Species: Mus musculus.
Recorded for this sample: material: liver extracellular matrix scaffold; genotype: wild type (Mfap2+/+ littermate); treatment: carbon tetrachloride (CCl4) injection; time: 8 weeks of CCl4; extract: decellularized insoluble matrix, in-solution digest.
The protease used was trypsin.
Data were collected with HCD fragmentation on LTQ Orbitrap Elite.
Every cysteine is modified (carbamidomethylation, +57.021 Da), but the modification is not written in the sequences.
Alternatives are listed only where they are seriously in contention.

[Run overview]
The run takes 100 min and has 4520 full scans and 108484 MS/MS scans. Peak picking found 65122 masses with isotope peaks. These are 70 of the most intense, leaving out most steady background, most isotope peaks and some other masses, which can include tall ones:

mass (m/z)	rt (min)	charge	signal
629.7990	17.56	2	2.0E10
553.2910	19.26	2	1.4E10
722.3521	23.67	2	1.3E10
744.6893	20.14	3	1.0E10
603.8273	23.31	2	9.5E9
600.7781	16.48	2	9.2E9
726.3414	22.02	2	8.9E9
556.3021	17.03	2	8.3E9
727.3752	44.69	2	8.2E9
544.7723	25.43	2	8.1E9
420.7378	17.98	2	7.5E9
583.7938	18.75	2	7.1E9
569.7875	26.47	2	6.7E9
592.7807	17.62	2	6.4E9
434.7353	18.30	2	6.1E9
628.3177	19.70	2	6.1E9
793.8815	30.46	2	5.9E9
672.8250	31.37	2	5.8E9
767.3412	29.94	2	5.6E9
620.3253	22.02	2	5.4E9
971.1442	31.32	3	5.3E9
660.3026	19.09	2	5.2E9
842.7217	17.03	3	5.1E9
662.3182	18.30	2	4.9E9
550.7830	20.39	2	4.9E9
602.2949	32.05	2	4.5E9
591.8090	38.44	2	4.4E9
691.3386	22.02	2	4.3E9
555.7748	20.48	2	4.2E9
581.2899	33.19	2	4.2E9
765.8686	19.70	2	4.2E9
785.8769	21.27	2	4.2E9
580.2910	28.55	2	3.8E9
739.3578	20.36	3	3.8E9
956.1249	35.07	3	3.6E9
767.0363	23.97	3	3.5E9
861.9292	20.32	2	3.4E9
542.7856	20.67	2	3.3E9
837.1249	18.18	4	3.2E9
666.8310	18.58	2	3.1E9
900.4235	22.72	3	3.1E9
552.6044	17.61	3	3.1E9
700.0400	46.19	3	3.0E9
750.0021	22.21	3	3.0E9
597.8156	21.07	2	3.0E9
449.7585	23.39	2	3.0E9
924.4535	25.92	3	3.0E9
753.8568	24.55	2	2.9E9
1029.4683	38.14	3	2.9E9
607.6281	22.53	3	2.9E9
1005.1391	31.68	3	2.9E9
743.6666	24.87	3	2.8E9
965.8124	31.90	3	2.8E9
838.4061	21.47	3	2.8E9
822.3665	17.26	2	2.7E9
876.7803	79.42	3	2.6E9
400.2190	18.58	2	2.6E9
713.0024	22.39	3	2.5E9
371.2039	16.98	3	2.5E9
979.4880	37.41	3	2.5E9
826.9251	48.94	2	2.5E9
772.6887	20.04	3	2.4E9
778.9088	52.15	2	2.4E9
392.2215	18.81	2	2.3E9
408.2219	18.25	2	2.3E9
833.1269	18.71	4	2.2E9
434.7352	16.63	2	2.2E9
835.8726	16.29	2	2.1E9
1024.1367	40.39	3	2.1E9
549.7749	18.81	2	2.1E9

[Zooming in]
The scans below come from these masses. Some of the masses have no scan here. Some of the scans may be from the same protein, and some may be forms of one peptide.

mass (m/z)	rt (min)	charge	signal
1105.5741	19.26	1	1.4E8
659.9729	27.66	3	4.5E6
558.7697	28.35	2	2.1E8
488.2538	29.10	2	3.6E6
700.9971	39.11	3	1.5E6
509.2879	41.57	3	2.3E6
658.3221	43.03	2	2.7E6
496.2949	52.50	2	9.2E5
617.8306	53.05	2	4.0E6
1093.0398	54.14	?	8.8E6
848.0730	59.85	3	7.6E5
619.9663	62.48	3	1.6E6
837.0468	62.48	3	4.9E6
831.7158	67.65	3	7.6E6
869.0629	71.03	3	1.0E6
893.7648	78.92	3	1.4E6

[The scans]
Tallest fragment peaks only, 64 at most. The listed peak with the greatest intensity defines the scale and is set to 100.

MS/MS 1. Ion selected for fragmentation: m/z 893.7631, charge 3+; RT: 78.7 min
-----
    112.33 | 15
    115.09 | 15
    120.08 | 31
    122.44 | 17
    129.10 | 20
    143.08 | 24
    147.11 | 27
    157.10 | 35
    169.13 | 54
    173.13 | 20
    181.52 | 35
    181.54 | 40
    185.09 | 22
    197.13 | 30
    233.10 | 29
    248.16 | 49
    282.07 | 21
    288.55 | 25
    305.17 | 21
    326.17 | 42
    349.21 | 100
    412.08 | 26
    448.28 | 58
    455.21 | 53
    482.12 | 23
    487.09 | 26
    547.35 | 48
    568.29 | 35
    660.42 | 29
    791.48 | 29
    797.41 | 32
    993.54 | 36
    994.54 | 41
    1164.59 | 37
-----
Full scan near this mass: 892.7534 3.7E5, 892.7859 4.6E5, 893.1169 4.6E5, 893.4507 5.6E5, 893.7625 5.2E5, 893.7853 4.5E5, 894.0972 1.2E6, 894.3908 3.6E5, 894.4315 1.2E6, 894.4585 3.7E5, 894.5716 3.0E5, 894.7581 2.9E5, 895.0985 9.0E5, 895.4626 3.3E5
Annotation:
115.09  a2
129.10  y1-H2O
143.08  b2
147.11  y1
157.10  int SP-CO
169.13  int PV-CO
185.09  int SP
197.13  int PV
233.10  int TM
248.16  y2
326.17  int PVE
349.21  y3
448.28  y4
455.21  int PVEE
547.35  y5
568.29  int PVEEL
660.42  y6
791.48  y7
797.41  b8
993.54  y9
1164.59  y11
Assignment: AASPVEELLTMEDEGNSDMLVVTTK (90%)
From: Tax1-binding protein 1 homolog (Tax1bp1, Q3UKC1)

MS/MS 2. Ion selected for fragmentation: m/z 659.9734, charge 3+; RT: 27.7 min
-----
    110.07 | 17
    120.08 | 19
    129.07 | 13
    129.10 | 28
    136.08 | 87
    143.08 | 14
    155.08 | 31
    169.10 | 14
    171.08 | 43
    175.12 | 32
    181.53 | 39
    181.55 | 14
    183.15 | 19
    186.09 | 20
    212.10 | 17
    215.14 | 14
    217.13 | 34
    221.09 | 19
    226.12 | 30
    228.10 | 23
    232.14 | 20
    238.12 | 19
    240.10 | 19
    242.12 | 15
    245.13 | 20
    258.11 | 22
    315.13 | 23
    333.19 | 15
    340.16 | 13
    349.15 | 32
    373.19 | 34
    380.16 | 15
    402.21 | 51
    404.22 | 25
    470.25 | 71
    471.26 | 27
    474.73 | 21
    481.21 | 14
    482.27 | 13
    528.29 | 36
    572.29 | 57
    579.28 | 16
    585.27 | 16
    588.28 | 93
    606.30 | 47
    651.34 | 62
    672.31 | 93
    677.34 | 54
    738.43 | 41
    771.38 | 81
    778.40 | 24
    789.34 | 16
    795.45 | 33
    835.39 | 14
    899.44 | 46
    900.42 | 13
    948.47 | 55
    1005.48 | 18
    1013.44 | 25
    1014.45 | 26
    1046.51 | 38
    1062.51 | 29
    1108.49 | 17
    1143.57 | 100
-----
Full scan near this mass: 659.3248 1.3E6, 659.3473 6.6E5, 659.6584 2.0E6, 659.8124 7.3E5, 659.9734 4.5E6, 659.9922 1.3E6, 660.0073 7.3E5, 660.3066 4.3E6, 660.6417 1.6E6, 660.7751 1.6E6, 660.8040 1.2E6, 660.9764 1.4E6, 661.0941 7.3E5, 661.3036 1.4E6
Annotation:
110.07  imm. H
120.08  imm. F
136.08  imm. Y
175.12  y1
221.09  b2
232.14  y2
315.13  int GQE
333.19  y3
349.15  b3
373.19  int PFQ
470.25  y4
572.29  y10^2+
585.27  y5
672.31  y6
771.38  y7
899.44  y8
1046.51  y9
1143.57  y10
Assignment: YGQEQGTAPFQVSN[Deamidated]HTGR (99%)
From: Latent-transforming growth factor beta-binding protein 1 (Ltbp1, Q8CG19)

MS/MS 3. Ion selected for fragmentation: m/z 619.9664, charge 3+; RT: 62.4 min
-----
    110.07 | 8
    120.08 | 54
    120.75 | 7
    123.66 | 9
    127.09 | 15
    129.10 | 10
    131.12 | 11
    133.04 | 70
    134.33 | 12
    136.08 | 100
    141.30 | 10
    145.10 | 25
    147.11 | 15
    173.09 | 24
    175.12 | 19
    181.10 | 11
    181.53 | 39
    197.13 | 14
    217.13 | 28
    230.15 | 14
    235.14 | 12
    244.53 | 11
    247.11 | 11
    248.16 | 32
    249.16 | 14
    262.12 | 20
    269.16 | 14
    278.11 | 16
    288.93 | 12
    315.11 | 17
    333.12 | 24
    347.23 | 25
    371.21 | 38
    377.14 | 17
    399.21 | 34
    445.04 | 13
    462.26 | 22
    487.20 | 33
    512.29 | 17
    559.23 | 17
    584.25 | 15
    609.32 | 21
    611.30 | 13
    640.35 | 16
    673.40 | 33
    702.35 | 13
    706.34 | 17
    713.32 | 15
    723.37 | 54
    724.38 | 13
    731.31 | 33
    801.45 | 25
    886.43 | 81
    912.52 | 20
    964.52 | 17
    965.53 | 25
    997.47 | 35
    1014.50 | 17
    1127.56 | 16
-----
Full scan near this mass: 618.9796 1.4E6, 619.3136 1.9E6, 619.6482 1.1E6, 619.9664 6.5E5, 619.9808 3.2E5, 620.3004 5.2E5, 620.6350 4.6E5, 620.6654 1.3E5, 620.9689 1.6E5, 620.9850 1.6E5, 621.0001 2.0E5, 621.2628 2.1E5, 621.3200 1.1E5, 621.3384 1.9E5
Annotation:
120.08  imm. F
129.10  y1-H2O
133.04  imm. C(cam)
136.08  imm. Y
145.10  a2
147.11  y1
173.09  b2
230.15  y2-H2O
248.16  y2
262.12  int NF
278.11  int YN
315.11  b3-H2O
333.12  b3
347.23  y3
377.14  int NFD
462.26  y4
487.20  b5
512.29  int PGPFL
584.25  b6
609.32  y5
640.35  int PGPFLQ
706.34  y6-NH3
713.32  b7-H2O
723.37  y6
731.31  b7
886.43  y7
997.47  y8-NH3
1014.50  y8
1127.56  y9
Assignment: TACPGPFLQYNFDVTK (99%)
From: Acetyl-coenzyme A synthetase, cytoplasmic (Acss2, Q9QXG4)

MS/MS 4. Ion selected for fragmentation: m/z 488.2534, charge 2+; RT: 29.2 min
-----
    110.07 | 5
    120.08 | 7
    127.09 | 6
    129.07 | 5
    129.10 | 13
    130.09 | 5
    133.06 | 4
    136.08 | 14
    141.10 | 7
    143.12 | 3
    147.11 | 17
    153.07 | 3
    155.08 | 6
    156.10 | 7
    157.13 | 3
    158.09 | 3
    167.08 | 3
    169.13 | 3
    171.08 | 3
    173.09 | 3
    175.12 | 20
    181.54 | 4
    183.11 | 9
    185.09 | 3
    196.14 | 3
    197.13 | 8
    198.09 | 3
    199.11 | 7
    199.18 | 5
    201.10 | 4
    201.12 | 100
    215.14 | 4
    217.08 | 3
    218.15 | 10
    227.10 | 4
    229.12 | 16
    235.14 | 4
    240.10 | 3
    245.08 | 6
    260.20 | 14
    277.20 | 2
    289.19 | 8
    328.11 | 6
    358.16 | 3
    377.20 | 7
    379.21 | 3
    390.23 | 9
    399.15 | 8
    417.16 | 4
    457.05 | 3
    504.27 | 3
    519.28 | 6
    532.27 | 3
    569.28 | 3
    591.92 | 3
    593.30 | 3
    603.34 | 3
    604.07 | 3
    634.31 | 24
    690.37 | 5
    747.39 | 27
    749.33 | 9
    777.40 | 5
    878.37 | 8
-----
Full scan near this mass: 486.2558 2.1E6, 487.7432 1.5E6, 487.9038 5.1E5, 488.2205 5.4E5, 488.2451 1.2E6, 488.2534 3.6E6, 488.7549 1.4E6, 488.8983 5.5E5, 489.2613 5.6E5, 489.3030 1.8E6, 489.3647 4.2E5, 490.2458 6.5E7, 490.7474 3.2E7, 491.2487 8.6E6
Annotation:
129.10  y1-H2O
130.09  y1-NH3
147.11  y1
155.08  int TA-H2O
173.09  int TA
201.12  a2
217.08  int DE-CO
218.15  y2
229.12  b2
245.08  int DE
289.19  y3
358.16  int LDE
390.23  y4
417.16  int DETA
519.28  y5
634.31  y6
747.39  y7
Assignment: DILDETAAK (99%)
From: Immunity-related GTPase family M protein 2 (Irgm2, A0A140LIF8)

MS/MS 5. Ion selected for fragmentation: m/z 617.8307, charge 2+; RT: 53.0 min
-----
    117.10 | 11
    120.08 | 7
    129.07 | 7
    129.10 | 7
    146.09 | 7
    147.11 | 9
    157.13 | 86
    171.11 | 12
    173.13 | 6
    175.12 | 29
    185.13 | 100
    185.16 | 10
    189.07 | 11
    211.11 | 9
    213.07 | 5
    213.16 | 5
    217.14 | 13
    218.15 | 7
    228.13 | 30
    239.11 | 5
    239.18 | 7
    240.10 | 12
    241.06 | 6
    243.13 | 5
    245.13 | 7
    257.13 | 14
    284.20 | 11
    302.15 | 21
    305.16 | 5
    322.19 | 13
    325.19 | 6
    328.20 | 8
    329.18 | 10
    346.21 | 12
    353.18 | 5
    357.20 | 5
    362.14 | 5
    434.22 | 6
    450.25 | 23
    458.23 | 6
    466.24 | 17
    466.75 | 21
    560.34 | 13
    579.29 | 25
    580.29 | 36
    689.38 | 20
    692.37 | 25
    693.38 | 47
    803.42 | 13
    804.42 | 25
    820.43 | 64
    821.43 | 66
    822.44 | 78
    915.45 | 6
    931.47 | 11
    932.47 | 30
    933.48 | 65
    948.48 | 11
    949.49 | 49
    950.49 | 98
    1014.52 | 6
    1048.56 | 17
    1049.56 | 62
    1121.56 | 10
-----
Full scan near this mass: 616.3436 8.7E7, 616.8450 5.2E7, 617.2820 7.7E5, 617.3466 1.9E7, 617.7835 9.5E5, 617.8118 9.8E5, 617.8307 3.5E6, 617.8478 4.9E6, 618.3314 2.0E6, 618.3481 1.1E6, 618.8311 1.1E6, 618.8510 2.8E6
Annotation:
129.10  y1-H2O
147.11  y1
171.11  b2
218.15  y2
302.15  b3
328.20  y3-H2O
329.18  y3-NH3
346.21  y3
560.34  y5
689.38  y6
820.43  y7
821.43  y7 iso1
1121.56  y10
Assignment: LGMLMETIQAK (90%)
From: TBC1 domain family member 2B (Tbc1d2b, Q3U0J8)
Probably mixed in: ALVQQLEQFR [z=2] - y1 175.12, b2 185.13, b3 284.20, y2 322.19, y3 450.25, y4 579.29, y5 692.37

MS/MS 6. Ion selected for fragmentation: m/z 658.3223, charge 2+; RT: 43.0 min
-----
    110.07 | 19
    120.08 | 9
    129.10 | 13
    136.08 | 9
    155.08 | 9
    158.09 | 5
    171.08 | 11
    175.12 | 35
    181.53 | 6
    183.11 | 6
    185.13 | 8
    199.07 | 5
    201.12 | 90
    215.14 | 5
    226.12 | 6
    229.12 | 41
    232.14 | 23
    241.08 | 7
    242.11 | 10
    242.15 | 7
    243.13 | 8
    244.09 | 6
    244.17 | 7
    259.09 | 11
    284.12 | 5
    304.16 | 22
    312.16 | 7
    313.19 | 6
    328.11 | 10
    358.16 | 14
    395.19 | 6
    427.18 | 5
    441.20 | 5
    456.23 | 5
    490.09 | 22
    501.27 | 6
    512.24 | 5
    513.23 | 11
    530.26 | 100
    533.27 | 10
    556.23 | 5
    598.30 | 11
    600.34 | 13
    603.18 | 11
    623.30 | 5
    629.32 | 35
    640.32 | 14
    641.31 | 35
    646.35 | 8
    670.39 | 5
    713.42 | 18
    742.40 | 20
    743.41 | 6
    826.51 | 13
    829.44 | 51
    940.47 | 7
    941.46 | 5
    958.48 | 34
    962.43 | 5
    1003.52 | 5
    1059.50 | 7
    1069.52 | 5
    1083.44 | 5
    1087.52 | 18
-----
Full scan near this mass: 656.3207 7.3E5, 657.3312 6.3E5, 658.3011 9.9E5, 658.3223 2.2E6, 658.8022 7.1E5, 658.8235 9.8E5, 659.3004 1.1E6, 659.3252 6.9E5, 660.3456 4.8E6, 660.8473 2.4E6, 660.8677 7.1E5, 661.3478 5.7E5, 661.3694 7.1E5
Annotation:
158.09  y1-NH3
175.12  y1
201.12  a2
215.14  int LE-CO
229.12  b2
241.08  int EE-H2O
243.13  int LE
259.09  int EE
304.16  y2
358.16  b3
512.24  y4-H2O
513.23  y4-NH3
530.26  y4
556.23  b5-H2O
629.32  y5
829.44  y7
940.47  y8-H2O
941.46  y8-NH3
958.48  y8
1069.52  y9-H2O
1087.52  y9
Assignment: DLEESLVPEER (99%)
From: TBC1 domain family member 2B (Tbc1d2b, Q3U0J8)

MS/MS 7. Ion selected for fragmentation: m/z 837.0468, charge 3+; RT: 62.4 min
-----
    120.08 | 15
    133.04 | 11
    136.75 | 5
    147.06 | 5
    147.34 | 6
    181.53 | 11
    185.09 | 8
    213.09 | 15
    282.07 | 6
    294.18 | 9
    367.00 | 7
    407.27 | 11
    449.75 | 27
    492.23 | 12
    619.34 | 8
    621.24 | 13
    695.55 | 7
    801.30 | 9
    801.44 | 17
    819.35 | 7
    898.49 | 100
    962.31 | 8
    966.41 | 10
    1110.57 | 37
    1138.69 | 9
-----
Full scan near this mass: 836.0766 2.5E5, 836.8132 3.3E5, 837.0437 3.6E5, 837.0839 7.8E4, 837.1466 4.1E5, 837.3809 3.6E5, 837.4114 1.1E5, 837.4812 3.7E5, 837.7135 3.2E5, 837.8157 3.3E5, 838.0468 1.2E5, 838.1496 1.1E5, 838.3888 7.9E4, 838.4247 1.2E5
Annotation:
120.08  imm. F
133.04  imm. C(cam)
185.09  int PD-CO
213.09  int PD
294.18  int PPV
407.27  int PPVI
449.75  y8^2+
492.23  y4
621.24  b6
801.44  y7
898.49  y8
966.41  b9
1110.57  y10
Assignment: M[Oxidation]GFGPDPTFSSCVPDPPVISEEK (90%)
From: Latent-transforming growth factor beta-binding protein 1 (Ltbp1, Q8CG19)

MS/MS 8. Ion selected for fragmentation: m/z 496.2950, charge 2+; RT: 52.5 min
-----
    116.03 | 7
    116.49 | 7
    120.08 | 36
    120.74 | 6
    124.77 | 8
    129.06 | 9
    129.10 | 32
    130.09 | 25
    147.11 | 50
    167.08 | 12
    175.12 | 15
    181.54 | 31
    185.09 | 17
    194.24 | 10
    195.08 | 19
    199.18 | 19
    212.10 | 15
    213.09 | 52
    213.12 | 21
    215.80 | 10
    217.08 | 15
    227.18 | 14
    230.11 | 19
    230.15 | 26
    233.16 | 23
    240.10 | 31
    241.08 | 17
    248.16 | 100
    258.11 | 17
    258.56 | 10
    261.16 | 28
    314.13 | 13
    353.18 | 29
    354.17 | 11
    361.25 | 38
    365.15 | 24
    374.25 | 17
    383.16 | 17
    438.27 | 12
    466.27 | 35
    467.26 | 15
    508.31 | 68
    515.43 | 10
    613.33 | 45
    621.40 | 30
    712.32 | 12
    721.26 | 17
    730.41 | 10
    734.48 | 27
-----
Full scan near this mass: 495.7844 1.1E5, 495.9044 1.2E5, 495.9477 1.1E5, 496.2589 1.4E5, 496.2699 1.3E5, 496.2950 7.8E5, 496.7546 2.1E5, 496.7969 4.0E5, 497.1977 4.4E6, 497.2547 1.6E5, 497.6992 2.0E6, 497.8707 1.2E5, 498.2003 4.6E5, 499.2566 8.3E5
Annotation:
120.08  imm. F
129.10  y1-H2O
130.09  y1-NH3
147.11  y1
199.18  int LI-CO
227.18  int LI
230.11  a2
230.15  y2-H2O
233.16  int IF-CO
240.10  b2-H2O
241.08  b2-NH3
248.16  y2
258.11  b2
261.16  int IF
353.18  b3-H2O
354.17  b3-NH3
361.25  y3
374.25  int LIF
466.27  b4-H2O
508.31  y4
613.33  b5-H2O
621.40  y5
734.48  y6
Assignment: QELIFLTK (99%)
From: Tax1-binding protein 1 homolog (Tax1bp1, Q3UKC1)

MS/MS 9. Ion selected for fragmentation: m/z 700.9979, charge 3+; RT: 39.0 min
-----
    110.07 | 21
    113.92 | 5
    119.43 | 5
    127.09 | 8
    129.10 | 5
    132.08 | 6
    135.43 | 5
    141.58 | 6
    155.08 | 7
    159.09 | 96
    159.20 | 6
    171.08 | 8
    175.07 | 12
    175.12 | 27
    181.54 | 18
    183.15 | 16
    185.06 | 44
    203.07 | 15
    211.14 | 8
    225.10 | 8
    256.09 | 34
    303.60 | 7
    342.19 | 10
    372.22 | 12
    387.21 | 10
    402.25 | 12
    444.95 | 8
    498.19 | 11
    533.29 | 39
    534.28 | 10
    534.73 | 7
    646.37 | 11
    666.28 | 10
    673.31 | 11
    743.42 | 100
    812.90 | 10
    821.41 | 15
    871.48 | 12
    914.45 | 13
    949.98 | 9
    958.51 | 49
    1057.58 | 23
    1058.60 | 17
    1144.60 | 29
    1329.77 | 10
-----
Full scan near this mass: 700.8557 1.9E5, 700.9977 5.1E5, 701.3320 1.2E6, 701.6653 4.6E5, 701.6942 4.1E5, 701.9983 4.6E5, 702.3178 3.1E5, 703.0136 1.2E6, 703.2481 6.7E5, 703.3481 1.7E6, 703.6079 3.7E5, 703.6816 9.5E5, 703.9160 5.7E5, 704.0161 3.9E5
Annotation:
110.07  imm. H
159.09  imm. W
175.07  a2
175.12  y1
183.15  int PI-CO
185.06  b2-H2O
203.07  b2
211.14  int PI
225.10  int HS
256.09  b3-H2O
342.19  int PIM
372.22  y6^2+
402.25  y3
533.29  y4
646.37  y5
743.42  y6
812.90  y15-NH3^2+
821.41  y15^2+
871.48  y7
914.45  y16^2+
958.51  y8
1057.58  y9
1144.60  y10
Assignment: DSAWGTSDHSVSQPIMVQR (99%)
From: Pumilio homolog 1 (Pum1, Q80U78)

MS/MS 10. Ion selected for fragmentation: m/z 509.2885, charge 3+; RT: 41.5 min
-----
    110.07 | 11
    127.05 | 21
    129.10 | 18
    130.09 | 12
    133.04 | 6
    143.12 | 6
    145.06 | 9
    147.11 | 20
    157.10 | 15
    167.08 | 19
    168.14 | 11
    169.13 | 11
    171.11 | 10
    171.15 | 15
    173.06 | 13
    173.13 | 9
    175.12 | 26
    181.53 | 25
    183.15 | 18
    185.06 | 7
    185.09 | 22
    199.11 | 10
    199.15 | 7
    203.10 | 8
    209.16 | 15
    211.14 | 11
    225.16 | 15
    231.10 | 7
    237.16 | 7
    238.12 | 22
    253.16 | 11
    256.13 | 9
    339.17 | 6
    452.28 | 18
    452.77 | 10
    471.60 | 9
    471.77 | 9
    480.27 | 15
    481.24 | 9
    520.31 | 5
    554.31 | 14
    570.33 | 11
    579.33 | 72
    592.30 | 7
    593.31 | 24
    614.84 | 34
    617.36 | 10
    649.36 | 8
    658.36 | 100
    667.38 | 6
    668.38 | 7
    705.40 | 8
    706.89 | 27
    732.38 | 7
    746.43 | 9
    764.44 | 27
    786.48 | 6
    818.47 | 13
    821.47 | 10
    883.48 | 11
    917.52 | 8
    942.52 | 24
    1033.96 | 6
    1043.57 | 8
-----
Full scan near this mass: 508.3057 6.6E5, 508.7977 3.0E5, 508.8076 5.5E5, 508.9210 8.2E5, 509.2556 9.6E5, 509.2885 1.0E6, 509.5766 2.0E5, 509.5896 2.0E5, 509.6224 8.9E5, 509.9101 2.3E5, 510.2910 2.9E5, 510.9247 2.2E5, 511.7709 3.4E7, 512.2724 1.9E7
Annotation:
157.10  int PS-CO
167.08  int PS-H2O
171.11  int PT-CO
175.12  y1
183.15  a2
185.09  int PS
199.11  int PT
211.14  b2
238.12  int PSA-H2O
256.13  int PSA
471.60  y13^3+
471.77  y8-NH3^2+
480.27  y8^2+
570.33  y10-H2O^2+
579.33  y10^2+
593.31  y5
614.84  y11^2+
649.36  y12-H2O^2+
658.36  y12^2+
706.89  y13^2+
732.38  y6-NH3
942.52  y8-NH3
1043.57  y9-NH3
Assignment: LPSAPTPLRPSFSR (99%)
From: Caskin-2 (Caskin2, Q8VHK1)

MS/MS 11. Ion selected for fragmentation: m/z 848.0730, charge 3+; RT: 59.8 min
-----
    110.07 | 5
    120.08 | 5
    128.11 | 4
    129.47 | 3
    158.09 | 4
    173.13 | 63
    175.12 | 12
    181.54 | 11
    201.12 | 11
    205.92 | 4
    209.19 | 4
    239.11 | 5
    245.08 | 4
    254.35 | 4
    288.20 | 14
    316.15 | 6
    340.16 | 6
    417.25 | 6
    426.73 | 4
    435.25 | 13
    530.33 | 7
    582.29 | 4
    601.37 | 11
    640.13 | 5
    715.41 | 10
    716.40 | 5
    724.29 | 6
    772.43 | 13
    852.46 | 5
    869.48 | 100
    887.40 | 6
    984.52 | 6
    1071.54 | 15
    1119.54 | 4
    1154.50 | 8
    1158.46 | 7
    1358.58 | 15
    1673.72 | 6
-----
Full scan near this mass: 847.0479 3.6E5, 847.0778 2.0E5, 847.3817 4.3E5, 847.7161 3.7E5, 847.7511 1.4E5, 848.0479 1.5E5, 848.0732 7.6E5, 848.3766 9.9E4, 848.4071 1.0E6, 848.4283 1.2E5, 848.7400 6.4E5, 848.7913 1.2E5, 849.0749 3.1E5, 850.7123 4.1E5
Annotation:
110.07  imm. H
120.08  imm. F
158.09  y1-NH3
173.13  a2
175.12  y1
201.12  b2
239.11  int HT
245.08  int DE
288.20  y2
316.15  b3
340.16  int PGNA
417.25  y3
426.73  y8-NH3^2+
435.25  y8^2+
530.33  y4
582.29  int PGNAIE
601.37  y5
715.41  y6
772.43  y7
852.46  y8-NH3
869.48  y8
984.52  y9
1071.54  y10
1154.50  b10
1358.58  b12
1673.72  b15
Assignment: SIDEDNLHTEFGISDPGNAIEIR (99%)
From: Immunity-related GTPase family M protein 2 (Irgm2, A0A140LIF8)

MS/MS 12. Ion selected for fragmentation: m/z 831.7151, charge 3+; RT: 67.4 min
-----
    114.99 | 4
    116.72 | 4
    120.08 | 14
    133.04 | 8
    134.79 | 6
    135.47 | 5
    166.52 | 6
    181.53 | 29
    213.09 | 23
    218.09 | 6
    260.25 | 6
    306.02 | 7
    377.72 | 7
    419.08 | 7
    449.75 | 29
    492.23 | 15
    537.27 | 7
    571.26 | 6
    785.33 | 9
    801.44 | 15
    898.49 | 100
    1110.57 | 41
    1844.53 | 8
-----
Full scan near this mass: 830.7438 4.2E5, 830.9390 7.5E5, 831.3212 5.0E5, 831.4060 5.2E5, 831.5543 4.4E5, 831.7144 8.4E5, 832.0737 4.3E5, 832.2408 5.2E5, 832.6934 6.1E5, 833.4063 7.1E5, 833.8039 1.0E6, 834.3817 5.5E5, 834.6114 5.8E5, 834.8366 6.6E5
Against scan 7, this peptide measures about 16.00 Da lighter. The peaks in common include that scan's y4, y7, y8, y8^2+ and y10.
Annotation:
120.08  imm. F
133.04  imm. C(cam)
213.09  int PD
449.75  y8^2+
492.23  y4
785.33  b8-H2O
801.44  y7
898.49  y8
1110.57  y10
Assignment: MGFGPDPTFSSCVPDPPVISEEK (60%)
From: Latent-transforming growth factor beta-binding protein 1 (Ltbp1, Q8CG19), if the peptide is right

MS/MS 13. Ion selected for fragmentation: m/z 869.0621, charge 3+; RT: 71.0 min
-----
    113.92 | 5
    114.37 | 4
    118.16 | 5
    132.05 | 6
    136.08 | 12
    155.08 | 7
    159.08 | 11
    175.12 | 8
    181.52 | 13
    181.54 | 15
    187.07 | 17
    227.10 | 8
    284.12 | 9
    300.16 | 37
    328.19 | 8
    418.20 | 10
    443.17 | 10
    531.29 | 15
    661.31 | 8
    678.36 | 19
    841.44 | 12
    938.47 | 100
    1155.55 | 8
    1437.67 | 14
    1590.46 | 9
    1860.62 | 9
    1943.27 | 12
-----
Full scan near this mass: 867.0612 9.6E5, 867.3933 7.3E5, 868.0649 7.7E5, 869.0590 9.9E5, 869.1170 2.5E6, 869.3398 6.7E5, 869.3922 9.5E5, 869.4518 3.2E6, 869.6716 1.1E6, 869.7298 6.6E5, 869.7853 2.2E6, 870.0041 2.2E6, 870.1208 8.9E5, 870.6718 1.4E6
Annotation:
136.08  imm. Y
155.08  int GP
159.08  a2
175.12  y1
187.07  b2
227.10  int PE
284.12  int GPE
300.16  b3
328.19  int LVD
418.20  y3
531.29  y4
678.36  y5
938.47  y7
1437.67  y12
Assignment: DALVDFSEQYGPETDPYFIQDR (90%)
From: Latent-transforming growth factor beta-binding protein 1 (Ltbp1, Q8CG19)

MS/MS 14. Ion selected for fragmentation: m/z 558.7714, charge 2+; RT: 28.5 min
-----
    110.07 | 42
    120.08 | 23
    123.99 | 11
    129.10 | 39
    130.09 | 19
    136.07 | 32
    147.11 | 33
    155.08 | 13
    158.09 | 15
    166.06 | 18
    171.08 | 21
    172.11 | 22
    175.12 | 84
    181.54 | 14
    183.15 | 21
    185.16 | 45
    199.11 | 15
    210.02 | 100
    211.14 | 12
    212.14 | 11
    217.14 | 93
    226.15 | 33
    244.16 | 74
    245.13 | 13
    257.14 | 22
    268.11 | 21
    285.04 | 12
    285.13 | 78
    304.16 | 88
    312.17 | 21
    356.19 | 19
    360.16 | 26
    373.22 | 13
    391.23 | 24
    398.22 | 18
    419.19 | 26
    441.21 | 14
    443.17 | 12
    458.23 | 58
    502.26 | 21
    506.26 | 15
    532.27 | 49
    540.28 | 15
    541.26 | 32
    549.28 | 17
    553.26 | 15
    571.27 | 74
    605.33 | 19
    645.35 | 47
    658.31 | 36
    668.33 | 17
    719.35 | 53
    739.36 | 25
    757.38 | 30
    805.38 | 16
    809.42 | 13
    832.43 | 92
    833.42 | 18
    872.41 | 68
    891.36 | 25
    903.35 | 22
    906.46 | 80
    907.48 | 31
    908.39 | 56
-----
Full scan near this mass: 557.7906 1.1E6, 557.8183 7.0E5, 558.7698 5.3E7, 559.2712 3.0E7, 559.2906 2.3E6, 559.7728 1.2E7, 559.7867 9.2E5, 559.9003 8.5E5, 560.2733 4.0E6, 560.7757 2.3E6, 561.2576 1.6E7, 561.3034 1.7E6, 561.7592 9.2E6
Annotation:
158.09  y1-NH3
175.12  y1
217.14  a2
245.13  b2
285.13  y5-H2O^2+
304.16  y2
360.16  b3
441.21  y4-NH3
458.23  y4
658.31  y6
757.38  y7
872.41  y8
Assignment: MIDVAEPGQ[Deamidated]R (95%)
From: Pumilio homolog 1 (Pum1, Q80U78)

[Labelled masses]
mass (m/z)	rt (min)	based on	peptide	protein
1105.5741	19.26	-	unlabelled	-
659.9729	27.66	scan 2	YGQEQGTAPFQVSN[Deamidated]HTGR	Ltbp1
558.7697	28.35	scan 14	MIDVAEPGQ[Deamidated]R	Pum1
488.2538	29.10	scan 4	DILDETAAK	Irgm2
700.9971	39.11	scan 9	DSAWGTSDHSVSQPIMVQR	Pum1
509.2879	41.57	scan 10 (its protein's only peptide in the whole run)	LPSAPTPLRPSFSR	Caskin2 (rests on one peptide)
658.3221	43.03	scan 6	DLEESLVPEER	Tbc1d2b
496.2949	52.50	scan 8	QELIFLTK	Tax1bp1
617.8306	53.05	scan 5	LGMLMETIQAK	Tbc1d2b
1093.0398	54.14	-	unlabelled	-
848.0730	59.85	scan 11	SIDEDNLHTEFGISDPGNAIEIR	Irgm2
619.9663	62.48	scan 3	TACPGPFLQYNFDVTK	Acss2
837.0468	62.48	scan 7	M[Oxidation]GFGPDPTFSSCVPDPPVISEEK	Ltbp1
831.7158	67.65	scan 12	MGFGPDPTFSSCVPDPPVISEEK (uncertain)	Ltbp1, if the peptide is right
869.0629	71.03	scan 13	DALVDFSEQYGPETDPYFIQDR	Ltbp1
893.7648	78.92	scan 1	AASPVEELLTMEDEGNSDMLVVTTK	Tax1bp1

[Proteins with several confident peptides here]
- Scans 1 and 8: 2 peptides of Tax1-binding protein 1 homolog (Tax1bp1, Q3UKC1). These scans cover residues 122-146 and 368-375 of its 814 residues.
- Scans 2, 7 and 13: 3 peptides of Latent-transforming growth factor beta-binding protein 1 (Ltbp1, Q8CG19). These scans cover residues 326-343, 646-668 and 1582-1603 of its 1712 residues. Scan 12 may belong here too.
- Scans 4 and 11: 2 peptides of Immunity-related GTPase family M protein 2 (Irgm2, A0A140LIF8). These scans cover residues 270-292 and 371-379 of its 395 residues.
- Scans 5 and 6: 2 peptides of TBC1 domain family member 2B (Tbc1d2b, Q3U0J8). These scans cover residues 263-273 and 442-452 of its 965 residues.
- Scans 9 and 14: 2 peptides of Pumilio homolog 1 (Pum1, Q80U78). These scans cover residues 174-192 and 1131-1140 of its 1189 residues.